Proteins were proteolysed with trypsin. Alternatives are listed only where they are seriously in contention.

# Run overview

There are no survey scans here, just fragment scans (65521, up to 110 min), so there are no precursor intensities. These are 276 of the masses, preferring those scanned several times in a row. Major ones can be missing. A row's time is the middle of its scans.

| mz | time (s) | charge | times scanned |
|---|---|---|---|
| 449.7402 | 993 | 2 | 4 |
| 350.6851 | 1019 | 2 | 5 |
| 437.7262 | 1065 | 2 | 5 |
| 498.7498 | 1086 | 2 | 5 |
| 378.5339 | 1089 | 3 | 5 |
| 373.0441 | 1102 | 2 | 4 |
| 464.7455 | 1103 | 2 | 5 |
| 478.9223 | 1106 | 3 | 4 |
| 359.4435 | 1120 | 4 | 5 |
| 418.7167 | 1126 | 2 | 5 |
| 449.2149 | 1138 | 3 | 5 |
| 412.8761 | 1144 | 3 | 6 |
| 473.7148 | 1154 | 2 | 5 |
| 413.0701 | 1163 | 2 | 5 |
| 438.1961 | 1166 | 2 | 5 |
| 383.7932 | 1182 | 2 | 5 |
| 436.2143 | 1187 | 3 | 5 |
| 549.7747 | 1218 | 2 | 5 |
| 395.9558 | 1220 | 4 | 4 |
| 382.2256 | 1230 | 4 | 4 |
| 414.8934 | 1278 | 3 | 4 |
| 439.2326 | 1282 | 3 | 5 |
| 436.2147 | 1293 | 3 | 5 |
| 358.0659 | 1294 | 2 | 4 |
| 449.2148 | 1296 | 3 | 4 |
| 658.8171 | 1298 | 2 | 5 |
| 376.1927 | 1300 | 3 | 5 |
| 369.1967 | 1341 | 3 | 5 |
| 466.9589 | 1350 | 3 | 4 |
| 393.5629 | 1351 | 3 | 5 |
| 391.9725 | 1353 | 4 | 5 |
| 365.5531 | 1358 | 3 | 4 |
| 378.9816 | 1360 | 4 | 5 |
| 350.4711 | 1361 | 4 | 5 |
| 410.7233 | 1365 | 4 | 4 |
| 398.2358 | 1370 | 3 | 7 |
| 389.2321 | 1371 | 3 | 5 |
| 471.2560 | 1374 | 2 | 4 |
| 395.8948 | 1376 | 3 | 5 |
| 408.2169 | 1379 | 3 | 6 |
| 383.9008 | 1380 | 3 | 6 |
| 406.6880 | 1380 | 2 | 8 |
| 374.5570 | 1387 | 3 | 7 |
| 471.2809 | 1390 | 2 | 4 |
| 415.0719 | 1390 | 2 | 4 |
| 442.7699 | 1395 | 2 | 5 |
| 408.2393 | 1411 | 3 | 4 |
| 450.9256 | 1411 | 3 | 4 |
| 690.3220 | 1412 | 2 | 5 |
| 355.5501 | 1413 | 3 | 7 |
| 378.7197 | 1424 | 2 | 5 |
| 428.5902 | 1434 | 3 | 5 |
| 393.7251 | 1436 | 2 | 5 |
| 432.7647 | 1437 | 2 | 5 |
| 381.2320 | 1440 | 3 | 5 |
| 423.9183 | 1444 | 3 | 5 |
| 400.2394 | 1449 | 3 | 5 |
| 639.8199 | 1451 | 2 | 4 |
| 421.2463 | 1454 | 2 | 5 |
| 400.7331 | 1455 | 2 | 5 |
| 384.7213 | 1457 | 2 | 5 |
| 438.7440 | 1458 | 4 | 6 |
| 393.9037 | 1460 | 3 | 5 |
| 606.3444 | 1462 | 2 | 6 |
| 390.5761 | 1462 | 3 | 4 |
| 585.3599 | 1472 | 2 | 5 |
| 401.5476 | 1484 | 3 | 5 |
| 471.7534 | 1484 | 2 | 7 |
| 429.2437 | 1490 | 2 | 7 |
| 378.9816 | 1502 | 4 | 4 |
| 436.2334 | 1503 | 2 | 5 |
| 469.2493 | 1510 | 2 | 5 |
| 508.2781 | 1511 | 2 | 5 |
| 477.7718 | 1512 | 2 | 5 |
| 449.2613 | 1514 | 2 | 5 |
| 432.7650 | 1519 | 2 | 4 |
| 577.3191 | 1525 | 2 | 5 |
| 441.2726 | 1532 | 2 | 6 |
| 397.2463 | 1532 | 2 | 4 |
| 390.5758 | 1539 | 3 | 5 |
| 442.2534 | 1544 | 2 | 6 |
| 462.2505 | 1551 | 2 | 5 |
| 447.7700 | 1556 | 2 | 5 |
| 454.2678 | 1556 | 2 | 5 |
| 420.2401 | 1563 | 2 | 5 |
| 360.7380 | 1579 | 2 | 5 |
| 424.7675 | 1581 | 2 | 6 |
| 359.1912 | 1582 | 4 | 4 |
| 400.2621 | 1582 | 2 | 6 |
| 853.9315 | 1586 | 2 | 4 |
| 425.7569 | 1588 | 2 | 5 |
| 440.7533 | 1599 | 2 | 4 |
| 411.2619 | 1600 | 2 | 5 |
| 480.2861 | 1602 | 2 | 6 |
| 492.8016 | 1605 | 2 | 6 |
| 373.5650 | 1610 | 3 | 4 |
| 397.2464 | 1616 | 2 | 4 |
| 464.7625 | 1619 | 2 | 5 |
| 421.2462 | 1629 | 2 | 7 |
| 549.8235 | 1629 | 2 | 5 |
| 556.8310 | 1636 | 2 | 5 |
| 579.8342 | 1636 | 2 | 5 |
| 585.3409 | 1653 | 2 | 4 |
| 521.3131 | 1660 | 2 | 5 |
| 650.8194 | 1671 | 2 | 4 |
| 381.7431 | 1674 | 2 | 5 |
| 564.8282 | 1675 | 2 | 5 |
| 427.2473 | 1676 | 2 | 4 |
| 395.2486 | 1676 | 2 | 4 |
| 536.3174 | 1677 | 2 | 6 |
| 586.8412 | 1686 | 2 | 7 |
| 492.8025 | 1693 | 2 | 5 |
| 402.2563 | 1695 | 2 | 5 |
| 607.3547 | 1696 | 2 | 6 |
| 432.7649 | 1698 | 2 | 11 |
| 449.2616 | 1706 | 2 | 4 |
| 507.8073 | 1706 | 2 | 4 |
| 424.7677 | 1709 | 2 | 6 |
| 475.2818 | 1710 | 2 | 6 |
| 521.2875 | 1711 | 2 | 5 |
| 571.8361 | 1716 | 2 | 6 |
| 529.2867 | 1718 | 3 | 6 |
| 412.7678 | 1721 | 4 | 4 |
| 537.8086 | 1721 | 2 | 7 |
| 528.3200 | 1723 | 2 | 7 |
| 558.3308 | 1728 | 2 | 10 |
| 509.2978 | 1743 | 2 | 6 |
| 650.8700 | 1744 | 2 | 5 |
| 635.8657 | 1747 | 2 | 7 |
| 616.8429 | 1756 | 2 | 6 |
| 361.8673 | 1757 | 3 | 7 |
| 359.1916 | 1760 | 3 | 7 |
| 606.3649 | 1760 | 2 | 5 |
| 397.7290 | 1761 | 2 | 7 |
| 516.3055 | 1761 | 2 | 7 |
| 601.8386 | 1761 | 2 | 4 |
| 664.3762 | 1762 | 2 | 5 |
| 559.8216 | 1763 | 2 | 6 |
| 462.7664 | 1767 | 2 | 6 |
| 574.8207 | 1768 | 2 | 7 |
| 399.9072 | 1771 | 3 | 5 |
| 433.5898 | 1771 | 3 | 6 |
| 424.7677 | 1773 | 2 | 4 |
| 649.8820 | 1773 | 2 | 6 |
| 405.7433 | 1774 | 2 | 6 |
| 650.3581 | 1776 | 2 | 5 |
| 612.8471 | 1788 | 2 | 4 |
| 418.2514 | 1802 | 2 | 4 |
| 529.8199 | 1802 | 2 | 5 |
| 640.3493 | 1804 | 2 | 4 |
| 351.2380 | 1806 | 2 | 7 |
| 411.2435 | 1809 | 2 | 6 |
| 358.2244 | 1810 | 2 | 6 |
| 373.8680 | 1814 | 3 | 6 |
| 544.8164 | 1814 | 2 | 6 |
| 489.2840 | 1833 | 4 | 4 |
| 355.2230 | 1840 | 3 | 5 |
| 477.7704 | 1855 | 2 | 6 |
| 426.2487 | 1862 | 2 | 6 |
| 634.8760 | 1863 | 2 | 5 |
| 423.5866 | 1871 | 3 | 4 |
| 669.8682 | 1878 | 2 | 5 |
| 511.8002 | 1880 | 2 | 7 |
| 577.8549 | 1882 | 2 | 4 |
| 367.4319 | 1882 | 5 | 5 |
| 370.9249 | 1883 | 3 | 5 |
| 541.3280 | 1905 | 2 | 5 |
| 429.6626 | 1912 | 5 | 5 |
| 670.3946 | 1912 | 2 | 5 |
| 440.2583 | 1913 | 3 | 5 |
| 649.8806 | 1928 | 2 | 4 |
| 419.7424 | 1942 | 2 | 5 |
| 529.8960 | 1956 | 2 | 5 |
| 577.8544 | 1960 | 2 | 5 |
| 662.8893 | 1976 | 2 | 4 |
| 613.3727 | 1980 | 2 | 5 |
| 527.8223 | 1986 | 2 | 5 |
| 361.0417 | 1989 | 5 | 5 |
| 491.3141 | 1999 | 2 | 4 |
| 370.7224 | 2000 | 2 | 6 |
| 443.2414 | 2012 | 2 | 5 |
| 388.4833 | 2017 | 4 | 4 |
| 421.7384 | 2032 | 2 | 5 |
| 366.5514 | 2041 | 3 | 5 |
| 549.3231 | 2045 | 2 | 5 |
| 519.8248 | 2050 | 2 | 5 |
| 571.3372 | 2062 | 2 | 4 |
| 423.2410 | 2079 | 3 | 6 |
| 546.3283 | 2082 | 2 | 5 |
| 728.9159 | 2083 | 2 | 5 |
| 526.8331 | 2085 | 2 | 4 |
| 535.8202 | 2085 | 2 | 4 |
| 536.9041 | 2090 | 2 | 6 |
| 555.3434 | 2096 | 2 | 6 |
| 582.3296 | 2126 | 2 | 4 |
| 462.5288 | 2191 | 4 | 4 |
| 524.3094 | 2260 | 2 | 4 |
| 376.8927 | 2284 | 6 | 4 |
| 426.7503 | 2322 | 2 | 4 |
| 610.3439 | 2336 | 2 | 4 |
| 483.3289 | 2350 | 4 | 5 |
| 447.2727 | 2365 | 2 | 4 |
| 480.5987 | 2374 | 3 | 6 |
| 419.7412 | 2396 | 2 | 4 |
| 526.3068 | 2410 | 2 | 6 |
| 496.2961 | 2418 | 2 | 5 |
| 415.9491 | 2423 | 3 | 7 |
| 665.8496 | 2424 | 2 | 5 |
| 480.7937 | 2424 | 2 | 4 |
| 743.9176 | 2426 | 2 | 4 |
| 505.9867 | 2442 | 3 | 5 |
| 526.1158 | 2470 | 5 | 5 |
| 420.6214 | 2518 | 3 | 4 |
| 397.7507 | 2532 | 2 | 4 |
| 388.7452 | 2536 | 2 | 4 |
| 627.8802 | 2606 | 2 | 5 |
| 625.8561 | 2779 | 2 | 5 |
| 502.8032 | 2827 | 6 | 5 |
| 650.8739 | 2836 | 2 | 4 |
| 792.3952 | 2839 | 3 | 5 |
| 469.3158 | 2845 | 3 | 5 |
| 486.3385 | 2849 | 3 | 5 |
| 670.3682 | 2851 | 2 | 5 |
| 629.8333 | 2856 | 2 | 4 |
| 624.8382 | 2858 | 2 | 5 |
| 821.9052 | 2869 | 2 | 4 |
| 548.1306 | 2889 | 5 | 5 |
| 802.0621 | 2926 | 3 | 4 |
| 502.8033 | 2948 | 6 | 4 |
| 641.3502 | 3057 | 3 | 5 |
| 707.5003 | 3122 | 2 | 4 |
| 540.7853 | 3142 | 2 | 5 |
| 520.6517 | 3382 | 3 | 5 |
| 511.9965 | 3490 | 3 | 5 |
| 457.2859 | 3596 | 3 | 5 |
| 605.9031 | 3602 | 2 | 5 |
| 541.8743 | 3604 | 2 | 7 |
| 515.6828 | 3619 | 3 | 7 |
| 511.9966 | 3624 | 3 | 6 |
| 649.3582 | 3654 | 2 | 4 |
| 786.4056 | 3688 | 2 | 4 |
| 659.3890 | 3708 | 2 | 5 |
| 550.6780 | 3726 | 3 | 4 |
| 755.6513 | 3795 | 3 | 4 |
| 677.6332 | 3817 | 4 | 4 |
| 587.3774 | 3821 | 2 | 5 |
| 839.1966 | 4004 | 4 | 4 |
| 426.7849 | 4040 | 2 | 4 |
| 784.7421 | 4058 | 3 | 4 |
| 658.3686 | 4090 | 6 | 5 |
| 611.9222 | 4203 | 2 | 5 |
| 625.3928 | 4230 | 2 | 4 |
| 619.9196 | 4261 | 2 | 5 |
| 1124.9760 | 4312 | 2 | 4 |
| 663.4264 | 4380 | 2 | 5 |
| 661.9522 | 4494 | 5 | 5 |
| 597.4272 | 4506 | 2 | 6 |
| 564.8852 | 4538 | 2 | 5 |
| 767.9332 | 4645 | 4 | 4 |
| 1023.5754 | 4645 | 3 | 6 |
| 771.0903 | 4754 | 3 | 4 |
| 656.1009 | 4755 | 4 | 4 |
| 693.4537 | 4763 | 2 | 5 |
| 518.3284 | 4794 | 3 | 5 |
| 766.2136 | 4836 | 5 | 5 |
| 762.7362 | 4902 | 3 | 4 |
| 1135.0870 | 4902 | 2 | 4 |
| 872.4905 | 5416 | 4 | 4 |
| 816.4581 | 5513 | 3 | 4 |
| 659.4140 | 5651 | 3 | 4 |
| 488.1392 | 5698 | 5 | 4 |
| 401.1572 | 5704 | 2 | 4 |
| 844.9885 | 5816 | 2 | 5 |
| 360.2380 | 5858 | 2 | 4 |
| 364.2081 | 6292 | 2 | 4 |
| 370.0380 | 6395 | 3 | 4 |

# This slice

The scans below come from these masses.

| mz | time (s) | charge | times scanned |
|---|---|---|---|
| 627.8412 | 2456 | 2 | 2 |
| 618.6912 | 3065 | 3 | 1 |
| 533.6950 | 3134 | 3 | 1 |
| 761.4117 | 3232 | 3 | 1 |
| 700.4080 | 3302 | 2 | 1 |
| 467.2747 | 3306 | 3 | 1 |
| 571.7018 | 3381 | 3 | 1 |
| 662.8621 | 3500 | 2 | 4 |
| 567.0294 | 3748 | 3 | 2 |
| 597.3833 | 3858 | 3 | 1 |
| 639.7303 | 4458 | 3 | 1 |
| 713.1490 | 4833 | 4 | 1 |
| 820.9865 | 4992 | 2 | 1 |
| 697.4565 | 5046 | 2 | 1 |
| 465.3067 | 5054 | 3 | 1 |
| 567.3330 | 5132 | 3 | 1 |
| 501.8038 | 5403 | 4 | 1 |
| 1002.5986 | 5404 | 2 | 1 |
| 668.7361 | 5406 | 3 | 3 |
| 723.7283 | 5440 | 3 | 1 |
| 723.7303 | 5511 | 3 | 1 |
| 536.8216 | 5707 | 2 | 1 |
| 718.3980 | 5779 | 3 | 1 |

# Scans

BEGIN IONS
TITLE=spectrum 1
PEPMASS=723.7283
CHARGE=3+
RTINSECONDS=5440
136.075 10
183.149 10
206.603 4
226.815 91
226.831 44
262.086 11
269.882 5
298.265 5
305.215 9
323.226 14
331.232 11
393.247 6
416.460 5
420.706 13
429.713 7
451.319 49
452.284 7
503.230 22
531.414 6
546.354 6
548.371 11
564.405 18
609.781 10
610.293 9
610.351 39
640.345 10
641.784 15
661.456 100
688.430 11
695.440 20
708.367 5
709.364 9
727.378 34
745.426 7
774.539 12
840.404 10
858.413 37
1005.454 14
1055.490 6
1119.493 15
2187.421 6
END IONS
Shortlist:
* [TMTpro]-GMFSMM[Oxidation]NYLLPLK[TMTpro] | 99%
Labelled peaks: 661.46 = y3; 451.32 = y1; 858.41 = b5; 727.38 = b4; 564.41 = y2; 1119.49 = b7; 1005.45 = b6; 774.54 = y4; 331.23 = y3++; 262.09 = int. M[Oxidation]N; 136.08 = imm Y; 840.40 = b5-H2O; 640.35 = b3; 709.36 = b4-H2O; 305.22 = whole tag; 1055.49 = b7-CH4SO

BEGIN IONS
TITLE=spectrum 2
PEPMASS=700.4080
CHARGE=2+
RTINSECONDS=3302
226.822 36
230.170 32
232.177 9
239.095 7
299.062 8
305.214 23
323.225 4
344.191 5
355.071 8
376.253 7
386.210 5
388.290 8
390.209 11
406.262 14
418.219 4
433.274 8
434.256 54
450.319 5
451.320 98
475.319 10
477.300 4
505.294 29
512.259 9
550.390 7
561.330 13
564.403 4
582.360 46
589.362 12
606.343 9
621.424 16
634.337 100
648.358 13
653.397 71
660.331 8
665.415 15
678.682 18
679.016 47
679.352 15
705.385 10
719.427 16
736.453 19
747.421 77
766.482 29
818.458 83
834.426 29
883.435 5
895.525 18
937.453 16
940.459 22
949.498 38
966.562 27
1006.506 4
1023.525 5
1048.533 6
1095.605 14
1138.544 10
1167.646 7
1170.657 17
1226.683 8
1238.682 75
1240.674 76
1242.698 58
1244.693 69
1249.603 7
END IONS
Shortlist:
* [TMTpro]-EAEIAMK[TMTpro] | 99%
Labelled peaks: 634.34 = b3; 451.32 = y1; 818.46 = b5; 747.42 = b4; 653.40 = y3; 434.26 = b1; 582.36 = y2; 949.50 = b6; 505.29 = b2; 766.48 = y4; 966.56 = y6; 305.21 = whole tag; 895.53 = y5; 719.43 = a4; 406.26 = a1; 606.34 = a3; 477.30 = a2

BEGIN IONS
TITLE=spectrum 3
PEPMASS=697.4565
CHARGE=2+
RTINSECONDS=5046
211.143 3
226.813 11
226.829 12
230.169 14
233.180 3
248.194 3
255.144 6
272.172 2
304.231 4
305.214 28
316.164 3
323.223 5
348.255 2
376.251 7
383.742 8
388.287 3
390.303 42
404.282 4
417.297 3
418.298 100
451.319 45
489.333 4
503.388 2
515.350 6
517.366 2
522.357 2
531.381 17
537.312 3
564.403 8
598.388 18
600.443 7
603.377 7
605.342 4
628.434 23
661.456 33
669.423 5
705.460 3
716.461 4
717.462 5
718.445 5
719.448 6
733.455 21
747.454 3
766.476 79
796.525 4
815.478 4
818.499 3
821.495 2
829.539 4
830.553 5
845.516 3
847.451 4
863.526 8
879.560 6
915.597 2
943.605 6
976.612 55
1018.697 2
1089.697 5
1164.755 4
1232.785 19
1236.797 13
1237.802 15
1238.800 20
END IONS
Shortlist:
* [TMTpro]-LPLPAFK[TMTpro] | 98%
Labelled peaks: 418.30 = b1; 766.48 = y4; 976.61 = y6; 451.32 = y1; 390.30 = a1; 305.21 = whole tag; 628.43 = b3; 598.39 = y2; 383.74 = y4++; 600.44 = a3; 879.56 = y5; 515.35 = b2; 669.42 = y3; 796.53 = b5; 211.14 = int. PL; 316.16 = int. PAF

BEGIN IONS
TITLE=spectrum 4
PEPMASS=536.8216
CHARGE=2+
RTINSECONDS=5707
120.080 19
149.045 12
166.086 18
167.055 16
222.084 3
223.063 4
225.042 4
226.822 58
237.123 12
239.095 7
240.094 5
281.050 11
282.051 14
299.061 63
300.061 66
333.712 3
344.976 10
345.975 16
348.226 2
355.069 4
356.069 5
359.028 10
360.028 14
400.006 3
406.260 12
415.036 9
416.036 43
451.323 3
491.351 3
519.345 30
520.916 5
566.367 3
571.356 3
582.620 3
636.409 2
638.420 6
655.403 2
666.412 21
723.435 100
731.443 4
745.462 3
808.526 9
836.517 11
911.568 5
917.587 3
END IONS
Shortlist:
* [TMTpro]-TLFGIAF | 65%
* [TMTpro]-TLFGLAF | 30%
Labelled peaks (first sequence): 723.44 = b4; 519.35 = b2; 666.41 = b3; 120.08 = imm F; 166.09 = y1; 237.12 = y2; 406.26 = b1; 836.52 = b5; 808.53 = a5; 638.42 = a3; 491.35 = a2

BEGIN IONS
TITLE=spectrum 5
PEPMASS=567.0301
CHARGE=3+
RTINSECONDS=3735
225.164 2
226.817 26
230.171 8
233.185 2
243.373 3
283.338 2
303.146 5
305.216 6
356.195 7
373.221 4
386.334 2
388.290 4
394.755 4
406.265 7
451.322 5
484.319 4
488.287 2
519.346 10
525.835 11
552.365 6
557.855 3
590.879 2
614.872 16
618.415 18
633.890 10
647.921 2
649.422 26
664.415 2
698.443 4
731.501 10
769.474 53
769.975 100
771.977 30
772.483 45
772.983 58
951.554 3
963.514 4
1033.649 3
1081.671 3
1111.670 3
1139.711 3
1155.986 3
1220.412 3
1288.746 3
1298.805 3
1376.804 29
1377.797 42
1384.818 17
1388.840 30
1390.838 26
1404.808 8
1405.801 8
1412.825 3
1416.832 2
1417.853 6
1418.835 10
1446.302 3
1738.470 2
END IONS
Shortlist:
* [TMTpro]-TLVLYRPTK[TMTpro] | 99%
Labelled peaks: 649.42 = y3; 618.42 = b3; 525.84 = b6++; 519.35 = b2; 731.50 = b4; 406.27 = b1; 305.22 = whole tag; 552.37 = y2; 451.32 = y1; 394.76 = y4-NH3++; 1033.65 = b6-NH3; 1081.67 = y6; 951.55 = y5-NH3; 590.88 = y7++

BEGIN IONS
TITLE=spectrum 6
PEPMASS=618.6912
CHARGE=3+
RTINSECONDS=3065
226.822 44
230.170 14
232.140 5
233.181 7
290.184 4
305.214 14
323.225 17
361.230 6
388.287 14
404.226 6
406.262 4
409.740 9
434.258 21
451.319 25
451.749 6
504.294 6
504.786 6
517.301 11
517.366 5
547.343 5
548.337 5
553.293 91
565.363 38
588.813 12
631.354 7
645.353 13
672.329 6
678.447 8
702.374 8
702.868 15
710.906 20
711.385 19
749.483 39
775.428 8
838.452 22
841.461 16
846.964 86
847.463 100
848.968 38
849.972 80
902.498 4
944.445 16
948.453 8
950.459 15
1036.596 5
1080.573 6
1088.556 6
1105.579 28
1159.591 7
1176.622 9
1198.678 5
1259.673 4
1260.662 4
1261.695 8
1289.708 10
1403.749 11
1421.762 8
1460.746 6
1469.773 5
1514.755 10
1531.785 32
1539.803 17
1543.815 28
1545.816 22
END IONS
Shortlist:
* [TMTpro]-EIRDTADALNK[TMTpro] | 99%
Labelled peaks: 553.29 = b7++; 749.48 = y4; 565.36 = y2; 1105.58 = b7; 451.32 = y1; 434.26 = b1; 710.91 = y10++; 305.21 = whole tag; 645.35 = b9++; 588.81 = b8++; 1403.75 = b10; 1289.71 = b9; 409.74 = b4++; 1176.62 = b8; 702.37 = b10++; 678.45 = y3; 1159.59 = b8-NH3; 1088.56 = b7-NH3; 451.75 = b5-NH3++; 547.34 = b2; 548.34 = y2-NH3; 1036.60 = y7; 406.26 = a1; 902.50 = b5-NH3

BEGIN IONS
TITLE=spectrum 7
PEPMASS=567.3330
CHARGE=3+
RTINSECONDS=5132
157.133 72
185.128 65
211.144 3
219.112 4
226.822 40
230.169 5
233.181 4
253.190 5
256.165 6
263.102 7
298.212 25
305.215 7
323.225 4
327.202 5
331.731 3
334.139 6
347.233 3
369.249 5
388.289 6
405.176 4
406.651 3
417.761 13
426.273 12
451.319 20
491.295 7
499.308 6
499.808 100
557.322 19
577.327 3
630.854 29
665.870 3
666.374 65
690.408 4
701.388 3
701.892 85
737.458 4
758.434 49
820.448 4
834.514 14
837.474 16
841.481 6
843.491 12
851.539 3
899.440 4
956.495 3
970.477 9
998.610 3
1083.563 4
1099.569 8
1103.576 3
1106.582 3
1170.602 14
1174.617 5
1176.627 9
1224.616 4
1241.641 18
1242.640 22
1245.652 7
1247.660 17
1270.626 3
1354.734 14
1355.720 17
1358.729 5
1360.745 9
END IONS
Shortlist:
* ALLAAFDFPFRK[TMTpro] | 99%
Labelled peaks: 499.81 = y5++; 701.89 = y9++; 157.13 = a2; 185.13 = b2; 666.37 = y8++; 758.43 = y10++; 630.85 = y7++; 298.21 = b3; 451.32 = y1; 557.32 = y6++; 834.51 = y4-NH3; 417.76 = y4-NH3++; 426.27 = y4++; 305.22 = whole tag; 263.10 = int. FD; 491.30 = y5-NH3++; 334.14 = int. AFD; 256.17 = int. LAA; 369.25 = b4; 219.11 = int. AF; 405.18 = int. AAFD; 737.46 = y3-NH3; 851.54 = y4; 998.61 = y5

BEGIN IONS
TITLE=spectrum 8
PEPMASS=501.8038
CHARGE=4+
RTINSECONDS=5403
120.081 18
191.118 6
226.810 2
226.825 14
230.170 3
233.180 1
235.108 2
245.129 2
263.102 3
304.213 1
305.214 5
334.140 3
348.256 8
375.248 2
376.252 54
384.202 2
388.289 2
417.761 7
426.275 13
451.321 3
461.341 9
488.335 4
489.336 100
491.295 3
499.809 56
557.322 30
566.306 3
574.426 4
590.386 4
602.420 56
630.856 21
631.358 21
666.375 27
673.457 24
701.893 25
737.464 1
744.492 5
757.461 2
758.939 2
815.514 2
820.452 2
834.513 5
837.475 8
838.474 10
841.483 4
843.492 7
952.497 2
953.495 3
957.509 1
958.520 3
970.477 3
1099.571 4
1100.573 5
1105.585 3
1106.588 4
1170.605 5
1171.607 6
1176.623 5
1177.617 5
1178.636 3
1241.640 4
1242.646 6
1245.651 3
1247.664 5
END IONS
Compared with scan 7, this peptide measures about 304.21 Da heavier. Recurring here: that scan's y1, y4++, y5++, y6++, y7++, y8++ and y9++. Shifted by that mass: that scan's b2 to 489.34, b3 to 602.42, b4 to 673.46.
Shortlist:
* [TMTpro]-ALLAAFDFPFRK[TMTpro] | 99%
Labelled peaks: 489.34 = b2; 602.42 = b3; 499.81 = y5++; 376.25 = b1; 557.32 = y6++; 666.38 = y8++; 701.89 = y9++; 673.46 = b4; 631.36 = y7++ M+1; 630.86 = y7++; 120.08 = imm F; 426.28 = y4++; 461.34 = a2; 348.26 = a1; 417.76 = y4-NH3++; 305.21 = whole tag; 744.49 = b5; 834.51 = y4-NH3; 574.43 = a3; 334.14 = int. AFD; 491.30 = y5-NH3++; 263.10 = int. FD; 451.32 = y1; 235.11 = int. FD-CO; 245.13 = int. FP; 304.21 = y2++; 737.46 = y3-NH3

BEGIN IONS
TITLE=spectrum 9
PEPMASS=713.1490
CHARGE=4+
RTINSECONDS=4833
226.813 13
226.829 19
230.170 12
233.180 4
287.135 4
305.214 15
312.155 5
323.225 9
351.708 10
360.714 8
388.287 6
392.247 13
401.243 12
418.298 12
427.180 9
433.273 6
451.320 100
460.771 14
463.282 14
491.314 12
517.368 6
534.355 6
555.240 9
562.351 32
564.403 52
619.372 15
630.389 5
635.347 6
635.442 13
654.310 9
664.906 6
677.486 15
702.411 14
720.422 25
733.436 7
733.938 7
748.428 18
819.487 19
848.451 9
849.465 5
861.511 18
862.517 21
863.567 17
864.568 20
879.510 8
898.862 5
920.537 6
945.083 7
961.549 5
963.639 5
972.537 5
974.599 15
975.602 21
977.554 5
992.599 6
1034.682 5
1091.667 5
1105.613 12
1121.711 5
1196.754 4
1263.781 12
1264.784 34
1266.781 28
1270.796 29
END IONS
Shortlist:
* [TMTpro]-SVQTVTGQPDVDQVVLDEAIK[TMTpro] | 99%
Labelled peaks: 451.32 = y1; 564.40 = y2; 720.42 = b4; 819.49 = b5; 305.21 = whole tag; 619.37 = b3; 702.41 = b4-H2O; 392.25 = b1; 635.44 = y3; 1105.61 = b8; 491.31 = b2; 555.24 = int. PDVDQ; 654.31 = int. PDVDQV; 427.18 = int. PDVD; 879.51 = y5; 920.54 = b6; 992.60 = y6; 977.55 = b7; 1091.67 = y7; 312.16 = int. PDV; 287.14 = int. TGQ

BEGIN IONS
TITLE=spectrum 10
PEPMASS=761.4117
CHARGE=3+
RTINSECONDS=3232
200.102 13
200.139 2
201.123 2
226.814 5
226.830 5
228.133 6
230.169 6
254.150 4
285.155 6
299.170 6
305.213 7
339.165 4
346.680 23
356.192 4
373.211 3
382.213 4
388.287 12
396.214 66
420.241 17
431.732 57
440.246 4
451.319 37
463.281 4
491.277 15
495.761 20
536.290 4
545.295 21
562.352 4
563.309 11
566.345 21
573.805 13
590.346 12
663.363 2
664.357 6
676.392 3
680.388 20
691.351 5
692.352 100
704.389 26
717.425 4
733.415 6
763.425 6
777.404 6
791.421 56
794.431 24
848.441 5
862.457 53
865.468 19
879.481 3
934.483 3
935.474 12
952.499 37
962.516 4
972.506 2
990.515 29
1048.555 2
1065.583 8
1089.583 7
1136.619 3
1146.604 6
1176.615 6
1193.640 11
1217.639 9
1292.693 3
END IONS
Shortlist:
* [TMTpro]-GSNEVAQVGAISANNDK[TMTpro] | 99%
Labelled peaks: 692.35 = b4; 791.42 = b5; 862.46 = b6; 952.50 = y6; 451.32 = y1; 990.52 = b7; 794.43 = y4; 545.30 = b3-H2O; 566.35 = y2; 680.39 = y3; 865.47 = y5; 200.10 = int. AQ; 935.47 = y6-NH3; 563.31 = b3; 1193.64 = y9; 1217.64 = b10; 1065.58 = y7; 305.21 = whole tag; 1089.58 = b8; 664.36 = a4; 777.40 = y4-NH3; 299.17 = int. VAQ; 228.13 = int. QV; 1146.60 = b9; 763.43 = a5; 1176.62 = y9-NH3; 285.16 = int. QVG; 848.44 = y5-NH3; 356.19 = int. AQVG; 962.52 = a7; 1136.62 = y8; 934.48 = y6-H2O; 200.14 = int. QV-CO; 201.12 = int. IS; 663.36 = y3-NH3; 1048.56 = y7-NH3; 972.51 = b7-H2O

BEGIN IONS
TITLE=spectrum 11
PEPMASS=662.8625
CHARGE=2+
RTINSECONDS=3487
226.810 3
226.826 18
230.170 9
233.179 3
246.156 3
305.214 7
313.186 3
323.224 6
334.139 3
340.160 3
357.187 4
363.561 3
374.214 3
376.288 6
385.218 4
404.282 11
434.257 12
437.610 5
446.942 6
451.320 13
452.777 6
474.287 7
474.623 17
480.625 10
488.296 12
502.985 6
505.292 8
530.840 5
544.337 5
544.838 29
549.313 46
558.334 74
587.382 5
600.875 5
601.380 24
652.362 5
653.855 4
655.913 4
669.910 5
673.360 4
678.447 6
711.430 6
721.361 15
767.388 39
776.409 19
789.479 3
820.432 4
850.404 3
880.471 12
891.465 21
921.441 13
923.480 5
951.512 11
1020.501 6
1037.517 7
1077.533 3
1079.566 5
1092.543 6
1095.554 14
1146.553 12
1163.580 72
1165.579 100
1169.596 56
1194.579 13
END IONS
Shortlist:
* [TMTpro]-EAFDLAQAR | 99%
Labelled peaks: 558.33 = y5; 767.39 = b4; 891.47 = y8; 434.26 = b1; 880.47 = b5; 951.51 = b6; 505.29 = b2; 305.21 = whole tag; 1079.57 = b7; 652.36 = b3; 357.19 = y3-NH3; 673.36 = y6; 820.43 = y7; 653.86 = p-H2O++; 334.14 = int. AFD; 246.16 = y2; 374.21 = y3; 313.19 = int. LAQ

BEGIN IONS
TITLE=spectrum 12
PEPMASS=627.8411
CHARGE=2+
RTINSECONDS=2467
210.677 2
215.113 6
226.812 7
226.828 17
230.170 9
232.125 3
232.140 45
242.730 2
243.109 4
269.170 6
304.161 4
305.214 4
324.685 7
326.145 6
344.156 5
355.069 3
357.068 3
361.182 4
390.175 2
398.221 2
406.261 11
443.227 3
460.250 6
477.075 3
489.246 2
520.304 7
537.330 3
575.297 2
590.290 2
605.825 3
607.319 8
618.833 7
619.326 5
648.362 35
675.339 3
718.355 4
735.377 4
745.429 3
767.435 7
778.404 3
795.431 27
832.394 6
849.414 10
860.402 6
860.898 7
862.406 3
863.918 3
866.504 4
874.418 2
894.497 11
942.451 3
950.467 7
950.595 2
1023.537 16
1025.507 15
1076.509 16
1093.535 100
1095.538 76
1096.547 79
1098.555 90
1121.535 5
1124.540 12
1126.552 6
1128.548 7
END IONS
Shortlist:
* [TMTpro]-TNQFVEGR | 99%
Labelled peaks: 232.14 = y2; 648.36 = b3; 795.43 = b4; 1023.54 = b6; 894.50 = b5; 406.26 = b1; 849.41 = y7; 607.32 = y5; 618.83 = p-H2O++; 520.30 = b2; 767.44 = a4; 832.39 = y7-NH3; 460.25 = y4; 215.11 = y2-NH3; 619.33 = p-NH3++; 344.16 = y3-NH3; 866.50 = a5; 304.16 = y5++; 305.21 = whole tag; 735.38 = y6; 718.36 = y6-NH3; 361.18 = y3; 778.40 = b4-NH3; 443.23 = y4-NH3; 390.18 = int. NQF; 590.29 = y5-NH3; 489.25 = int. NQFV

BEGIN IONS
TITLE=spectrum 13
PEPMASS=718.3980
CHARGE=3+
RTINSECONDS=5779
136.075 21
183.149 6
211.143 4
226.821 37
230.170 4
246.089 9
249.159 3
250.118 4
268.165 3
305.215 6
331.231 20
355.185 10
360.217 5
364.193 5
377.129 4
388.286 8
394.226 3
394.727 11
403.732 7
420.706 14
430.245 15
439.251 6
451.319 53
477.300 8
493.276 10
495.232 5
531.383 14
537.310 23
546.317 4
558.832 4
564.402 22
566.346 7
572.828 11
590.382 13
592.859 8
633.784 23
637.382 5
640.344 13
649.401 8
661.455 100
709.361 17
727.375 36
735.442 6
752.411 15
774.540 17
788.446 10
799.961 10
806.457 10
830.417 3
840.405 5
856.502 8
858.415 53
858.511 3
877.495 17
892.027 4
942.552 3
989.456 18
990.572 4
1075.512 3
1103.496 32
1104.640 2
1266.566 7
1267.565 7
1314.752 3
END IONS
Relative to scan 1, the neutral mass is about 15.99 Da lighter. The peaks in common include scan 1's b3, b4, b5, y1, y2, y3, y3++ and y4. Shifted by that mass: scan 1's b6 to 989.46, b7 to 1103.50.
Shortlist:
* [TMTpro]-GMFSMMNYLLPLK[TMTpro] | 99%
Labelled peaks: 661.46 = y3; 858.42 = b5; 451.32 = y1; 727.38 = b4; 1103.50 = b7; 564.40 = y2; 136.08 = imm Y; 331.23 = y3++; 989.46 = b6; 709.36 = b4-H2O; 774.54 = y4; 640.34 = b3; 493.28 = b2; 246.09 = int. MN; 1267.57 = b8 M+1; 1266.57 = b8; 305.22 = whole tag; 183.15 = int. LP-CO; 840.41 = b5-H2O; 377.13 = int. MMN; 211.14 = int. LP; 830.42 = a5

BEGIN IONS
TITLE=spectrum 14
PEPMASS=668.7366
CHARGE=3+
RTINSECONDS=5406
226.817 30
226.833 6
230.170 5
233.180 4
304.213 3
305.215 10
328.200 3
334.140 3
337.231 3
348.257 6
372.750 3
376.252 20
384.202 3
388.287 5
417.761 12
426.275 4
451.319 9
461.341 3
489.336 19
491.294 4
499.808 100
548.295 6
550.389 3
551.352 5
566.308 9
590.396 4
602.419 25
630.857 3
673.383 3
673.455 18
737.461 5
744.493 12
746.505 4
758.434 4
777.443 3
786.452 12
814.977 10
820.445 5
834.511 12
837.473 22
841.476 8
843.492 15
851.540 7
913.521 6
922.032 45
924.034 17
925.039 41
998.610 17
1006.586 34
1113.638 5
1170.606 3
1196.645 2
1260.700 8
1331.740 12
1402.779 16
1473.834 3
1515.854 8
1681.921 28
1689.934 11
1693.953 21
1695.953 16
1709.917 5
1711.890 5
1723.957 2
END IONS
Same neutral mass as scan 8, in a different charge state and at about the same time. The peaks in common include scan 8's b3, b4, b5, y1, y2++, y4++, y5++ and y7++.
Shortlist:
* [TMTpro]-ALLAAFDFPFRK[TMTpro] | 99%
Labelled peaks: 499.81 = y5++; 1006.59 = b7; 602.42 = b3; 376.25 = b1; 489.34 = b2; 673.46 = b4; 998.61 = y5; 1402.78 = y9; 1331.74 = y8; 834.51 = y4-NH3; 744.49 = b5; 417.76 = y4-NH3++; 305.22 = whole tag; 814.98 = y11++; 451.32 = y1; 1260.70 = y7; 1515.85 = y10; 851.54 = y4; 348.26 = a1; 548.30 = int. FPFR; 1113.64 = y6; 737.46 = y3-NH3; 758.43 = y10++; 426.28 = y4++; 491.29 = y5-NH3++; 590.40 = y2-NH3; 777.44 = b11++; 630.86 = y7++; 461.34 = a2; 334.14 = int. AFD; 304.21 = y2++

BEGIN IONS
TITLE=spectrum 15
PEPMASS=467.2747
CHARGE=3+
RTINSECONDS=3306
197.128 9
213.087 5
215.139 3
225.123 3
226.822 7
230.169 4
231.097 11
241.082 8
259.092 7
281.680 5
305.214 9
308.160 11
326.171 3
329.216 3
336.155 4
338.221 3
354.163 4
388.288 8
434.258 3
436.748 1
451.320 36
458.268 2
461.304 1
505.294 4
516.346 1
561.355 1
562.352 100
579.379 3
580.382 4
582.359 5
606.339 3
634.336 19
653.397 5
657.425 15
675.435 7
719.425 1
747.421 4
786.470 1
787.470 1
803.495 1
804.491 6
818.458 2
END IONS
The same neutral mass as scan 2, at another charge and at about the same time. Shared peaks include scan 2's b1, b2, b3, b4, b5, y1, y2 and y3.
Shortlist:
* [TMTpro]-EAEIAMK[TMTpro] | 99%
Labelled peaks: 451.32 = y1; 634.34 = b3; 305.21 = whole tag; 582.36 = y2; 653.40 = y3; 505.29 = b2; 747.42 = b4; 434.26 = b1; 606.34 = a3; 818.46 = b5; 719.43 = a4

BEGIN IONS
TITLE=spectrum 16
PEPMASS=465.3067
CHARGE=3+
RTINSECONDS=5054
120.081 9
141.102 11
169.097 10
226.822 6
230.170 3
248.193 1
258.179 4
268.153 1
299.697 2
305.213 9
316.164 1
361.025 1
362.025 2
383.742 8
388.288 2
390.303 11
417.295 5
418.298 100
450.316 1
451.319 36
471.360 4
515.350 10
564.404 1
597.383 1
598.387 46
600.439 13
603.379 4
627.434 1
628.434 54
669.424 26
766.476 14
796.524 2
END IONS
Same neutral mass as scan 3, in a different charge state and at about the same time. Shared peaks include scan 3's b2, b3, b5, y1, y2, y3, y4 and y4++.
Shortlist:
* [TMTpro]-LPLPAFK[TMTpro] | 99%
Labelled peaks: 418.30 = b1; 628.43 = b3; 598.39 = y2; 451.32 = y1; 669.42 = y3; 766.48 = y4; 600.44 = a3; 390.30 = a1; 141.10 = int. PA-CO; 169.10 = int. PA; 515.35 = b2; 305.21 = whole tag; 120.08 = imm F; 383.74 = y4++; 796.52 = b5; 299.70 = y2++; 316.16 = int. PAF

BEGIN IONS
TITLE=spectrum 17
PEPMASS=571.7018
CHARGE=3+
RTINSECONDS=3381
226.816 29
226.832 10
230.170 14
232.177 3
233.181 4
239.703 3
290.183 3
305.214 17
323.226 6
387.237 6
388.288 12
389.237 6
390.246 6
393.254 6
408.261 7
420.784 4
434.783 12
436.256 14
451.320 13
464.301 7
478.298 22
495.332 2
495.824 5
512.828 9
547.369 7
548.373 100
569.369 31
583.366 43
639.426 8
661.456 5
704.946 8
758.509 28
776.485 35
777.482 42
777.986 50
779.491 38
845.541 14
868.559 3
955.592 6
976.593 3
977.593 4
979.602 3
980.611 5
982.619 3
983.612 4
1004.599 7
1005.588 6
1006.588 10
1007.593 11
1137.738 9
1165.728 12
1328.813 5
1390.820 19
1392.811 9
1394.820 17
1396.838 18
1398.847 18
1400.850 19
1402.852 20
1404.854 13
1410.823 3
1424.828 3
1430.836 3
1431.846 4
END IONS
Shortlist:
* [TMTpro]-MK[TMTpro]SPLPK[TMTpro] | 99%
Labelled peaks: 548.37 = y2; 583.37 = b5++; 758.51 = y4; 478.30 = b3++; 305.21 = whole tag; 436.26 = b1; 845.54 = y5; 451.32 = y1; 1165.73 = b5; 434.78 = b2++; 1137.74 = a5; 639.43 = y6++; 408.26 = a1; 955.59 = b3; 661.46 = y3; 868.56 = b2

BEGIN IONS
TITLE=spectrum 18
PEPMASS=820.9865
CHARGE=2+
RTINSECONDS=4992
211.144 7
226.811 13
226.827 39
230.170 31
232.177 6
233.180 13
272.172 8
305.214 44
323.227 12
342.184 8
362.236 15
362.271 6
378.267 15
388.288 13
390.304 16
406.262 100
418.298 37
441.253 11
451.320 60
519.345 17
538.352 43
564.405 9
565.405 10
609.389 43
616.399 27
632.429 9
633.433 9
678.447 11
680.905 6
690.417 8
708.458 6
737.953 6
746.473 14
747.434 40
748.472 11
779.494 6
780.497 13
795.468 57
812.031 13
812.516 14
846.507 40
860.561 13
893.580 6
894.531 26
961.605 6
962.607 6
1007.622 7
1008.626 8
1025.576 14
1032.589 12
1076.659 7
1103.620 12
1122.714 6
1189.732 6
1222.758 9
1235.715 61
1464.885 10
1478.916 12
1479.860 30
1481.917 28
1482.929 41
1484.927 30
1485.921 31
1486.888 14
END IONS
Shortlist:
* [TMTpro]-TPLMVWASK[TMTpro] | 99%
Labelled peaks: 406.26 = b1; 1235.72 = y8; 451.32 = y1; 795.47 = y4; 305.21 = whole tag; 538.35 = y2; 609.39 = y3; 747.43 = b4; 846.51 = b5; 616.40 = b3; 894.53 = y5; 378.27 = a1; 1025.58 = y6; 1103.62 = b7; 1032.59 = b6; 441.25 = int. PLMV; 342.18 = int. PLM; 211.14 = int. PL

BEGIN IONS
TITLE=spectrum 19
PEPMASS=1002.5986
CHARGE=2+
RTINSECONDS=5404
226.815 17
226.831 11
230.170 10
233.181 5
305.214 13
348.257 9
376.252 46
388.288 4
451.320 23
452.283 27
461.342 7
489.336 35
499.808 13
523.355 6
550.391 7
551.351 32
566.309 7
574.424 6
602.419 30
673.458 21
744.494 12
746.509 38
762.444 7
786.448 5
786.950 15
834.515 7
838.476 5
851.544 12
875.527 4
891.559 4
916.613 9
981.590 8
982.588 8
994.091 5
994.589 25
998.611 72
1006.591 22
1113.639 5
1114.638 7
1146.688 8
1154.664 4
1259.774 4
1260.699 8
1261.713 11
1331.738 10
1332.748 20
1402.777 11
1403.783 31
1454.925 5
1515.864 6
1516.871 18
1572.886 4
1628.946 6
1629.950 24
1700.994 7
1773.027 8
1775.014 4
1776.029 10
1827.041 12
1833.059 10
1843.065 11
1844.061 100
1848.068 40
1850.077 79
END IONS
The same neutral mass as scan 8, at another charge and at about the same time. Recurring here: that scan's b1, b2, b3, b4, b5 and y1.
Shortlist:
* [TMTpro]-ALLAAFDFPFRK[TMTpro] | 99%
Labelled peaks: 998.61 = y5; 376.25 = b1; 489.34 = b2; 602.42 = b3; 451.32 = y1; 1006.59 = b7; 673.46 = b4; 305.21 = whole tag; 851.54 = y4; 744.49 = b5; 1402.78 = y9; 1261.71 = y7 M+1; 1331.74 = y8; 348.26 = a1; 1260.70 = y7; 982.59 = y5-NH3 M+1; 981.59 = y5-NH3; 834.52 = y4-NH3; 461.34 = a2; 1628.95 = y11; 1515.86 = y10; 574.42 = a3; 994.09 = p-NH3++; 1113.64 = y6; 891.56 = b6

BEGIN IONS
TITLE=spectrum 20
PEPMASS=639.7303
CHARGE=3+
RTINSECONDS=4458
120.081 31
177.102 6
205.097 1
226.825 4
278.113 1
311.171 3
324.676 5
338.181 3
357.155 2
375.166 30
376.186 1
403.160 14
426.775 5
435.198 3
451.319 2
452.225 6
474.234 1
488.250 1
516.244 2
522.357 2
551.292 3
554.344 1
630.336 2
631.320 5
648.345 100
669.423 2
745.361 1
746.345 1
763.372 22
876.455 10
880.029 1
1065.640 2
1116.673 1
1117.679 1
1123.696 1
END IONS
Shortlist:
* [TMTpro]-K[TMTpro]DPWLFAK[TMTpro] | 98%
Labelled peaks: 120.08 = imm F; 426.78 = b2++; 451.32 = y1; 1065.64 = y6; 522.36 = y2; 669.42 = y3

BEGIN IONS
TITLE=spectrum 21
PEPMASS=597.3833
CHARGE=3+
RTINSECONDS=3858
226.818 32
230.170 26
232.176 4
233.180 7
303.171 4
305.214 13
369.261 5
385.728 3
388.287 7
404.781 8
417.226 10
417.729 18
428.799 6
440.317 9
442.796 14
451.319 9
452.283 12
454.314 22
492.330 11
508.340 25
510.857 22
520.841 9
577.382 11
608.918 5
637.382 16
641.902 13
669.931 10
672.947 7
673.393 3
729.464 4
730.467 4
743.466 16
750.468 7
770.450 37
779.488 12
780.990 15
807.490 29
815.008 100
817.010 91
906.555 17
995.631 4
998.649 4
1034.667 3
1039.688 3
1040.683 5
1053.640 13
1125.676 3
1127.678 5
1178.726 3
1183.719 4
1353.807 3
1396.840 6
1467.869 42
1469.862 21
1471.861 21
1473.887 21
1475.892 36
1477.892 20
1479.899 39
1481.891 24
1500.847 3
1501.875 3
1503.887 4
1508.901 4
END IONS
Shortlist:
* [TMTpro]-FK[TMTpro]VGLEGK[TMTpro] | 99%
Labelled peaks: 807.49 = y5; 508.34 = y2; 906.56 = y6; 637.38 = y3; 442.80 = b2++; 305.21 = whole tag; 641.90 = b6++; 452.28 = b1; 492.33 = b3++; 577.38 = b5++; 669.93 = y7++; 451.32 = y1; 520.84 = b4++; 750.47 = y4; 1040.68 = b4

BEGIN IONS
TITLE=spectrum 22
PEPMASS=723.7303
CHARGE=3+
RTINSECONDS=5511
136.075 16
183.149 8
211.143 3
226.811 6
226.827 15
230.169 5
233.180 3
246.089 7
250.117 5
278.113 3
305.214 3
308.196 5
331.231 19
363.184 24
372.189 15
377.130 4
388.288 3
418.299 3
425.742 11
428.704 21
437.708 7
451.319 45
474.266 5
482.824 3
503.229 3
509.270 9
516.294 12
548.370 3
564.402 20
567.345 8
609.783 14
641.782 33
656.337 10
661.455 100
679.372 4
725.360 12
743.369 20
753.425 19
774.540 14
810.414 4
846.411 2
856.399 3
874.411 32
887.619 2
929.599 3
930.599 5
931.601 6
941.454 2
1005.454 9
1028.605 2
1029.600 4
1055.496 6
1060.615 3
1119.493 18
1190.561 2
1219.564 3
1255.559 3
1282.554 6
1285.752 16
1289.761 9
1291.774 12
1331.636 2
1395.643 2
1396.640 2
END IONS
Same precursor as scan 1. A modification may sit on another residue here, which would move the fragments between the two sites. Shared peaks include scan 1's b6, b7, y1, y2, y3, y3++ and y4.
Shortlist:
* [TMTpro]-GM[Oxidation]FSMMNYLLPLK[TMTpro] | 99%
Labelled peaks: 661.46 = y3; 451.32 = y1; 874.41 = b5; 743.37 = b4; 564.40 = y2; 331.23 = y3++; 1119.49 = b7; 136.08 = imm Y; 774.54 = y4; 725.36 = b4-H2O; 656.34 = b3; 1005.45 = b6; 509.27 = b2; 183.15 = int. LP-CO; 246.09 = int. MN; 1282.55 = b8; 1055.50 = b7-CH4SO; 250.12 = int. NY-CO; 810.41 = b5-CH4SO; 679.37 = b4-CH4SO; 377.13 = int. MMN; 305.21 = whole tag; 856.40 = b5-H2O; 278.11 = int. NY; 211.14 = int. LP; 941.45 = b6-CH4SO; 1396.64 = b9 M+1; 1395.64 = b9; 846.41 = a5; 1331.64 = b9-CH4SO; 887.62 = y5

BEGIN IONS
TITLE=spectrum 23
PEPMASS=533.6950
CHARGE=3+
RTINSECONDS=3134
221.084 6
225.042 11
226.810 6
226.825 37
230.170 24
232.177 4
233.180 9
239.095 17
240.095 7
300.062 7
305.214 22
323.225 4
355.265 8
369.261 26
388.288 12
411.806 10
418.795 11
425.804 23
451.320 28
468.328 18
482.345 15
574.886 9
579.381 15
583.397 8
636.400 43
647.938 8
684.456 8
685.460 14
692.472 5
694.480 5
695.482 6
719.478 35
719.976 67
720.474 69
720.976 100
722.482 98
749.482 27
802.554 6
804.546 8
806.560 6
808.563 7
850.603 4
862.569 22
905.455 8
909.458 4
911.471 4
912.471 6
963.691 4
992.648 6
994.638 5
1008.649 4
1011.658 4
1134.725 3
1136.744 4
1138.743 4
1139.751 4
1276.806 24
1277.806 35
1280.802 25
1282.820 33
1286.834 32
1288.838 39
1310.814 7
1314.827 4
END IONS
Shortlist: no reliable match

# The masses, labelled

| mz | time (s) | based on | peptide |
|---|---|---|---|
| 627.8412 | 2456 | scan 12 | [TMTpro]-TNQFVEGR |
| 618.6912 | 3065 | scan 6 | [TMTpro]-EIRDTADALNK[TMTpro] |
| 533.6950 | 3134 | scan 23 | unknown |
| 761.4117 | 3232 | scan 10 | [TMTpro]-GSNEVAQVGAISANNDK[TMTpro] |
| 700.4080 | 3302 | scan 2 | [TMTpro]-EAEIAMK[TMTpro] |
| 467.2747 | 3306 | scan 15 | [TMTpro]-EAEIAMK[TMTpro] |
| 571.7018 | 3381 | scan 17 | [TMTpro]-MK[TMTpro]SPLPK[TMTpro] |
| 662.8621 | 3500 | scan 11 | [TMTpro]-EAFDLAQAR |
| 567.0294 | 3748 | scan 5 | [TMTpro]-TLVLYRPTK[TMTpro] |
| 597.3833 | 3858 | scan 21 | [TMTpro]-FK[TMTpro]VGLEGK[TMTpro] |
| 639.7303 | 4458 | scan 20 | [TMTpro]-K[TMTpro]DPWLFAK[TMTpro] |
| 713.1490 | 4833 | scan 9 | [TMTpro]-SVQTVTGQPDVDQVVLDEAIK[TMTpro] |
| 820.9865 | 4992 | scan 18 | [TMTpro]-TPLMVWASK[TMTpro] |
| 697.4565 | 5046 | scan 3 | [TMTpro]-LPLPAFK[TMTpro] |
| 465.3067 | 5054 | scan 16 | [TMTpro]-LPLPAFK[TMTpro] |
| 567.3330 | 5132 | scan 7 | ALLAAFDFPFRK[TMTpro] |
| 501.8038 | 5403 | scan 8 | [TMTpro]-ALLAAFDFPFRK[TMTpro] |
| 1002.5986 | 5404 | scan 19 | [TMTpro]-ALLAAFDFPFRK[TMTpro] |
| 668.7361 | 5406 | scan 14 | [TMTpro]-ALLAAFDFPFRK[TMTpro] |
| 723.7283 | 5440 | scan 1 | [TMTpro]-GMFSMM[Oxidation]NYLLPLK[TMTpro] |
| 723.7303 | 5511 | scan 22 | [TMTpro]-GM[Oxidation]FSMMNYLLPLK[TMTpro] |
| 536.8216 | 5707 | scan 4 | [TMTpro]-TLFGIAF (I or L uncertain) |
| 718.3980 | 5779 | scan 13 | [TMTpro]-GMFSMMNYLLPLK[TMTpro] |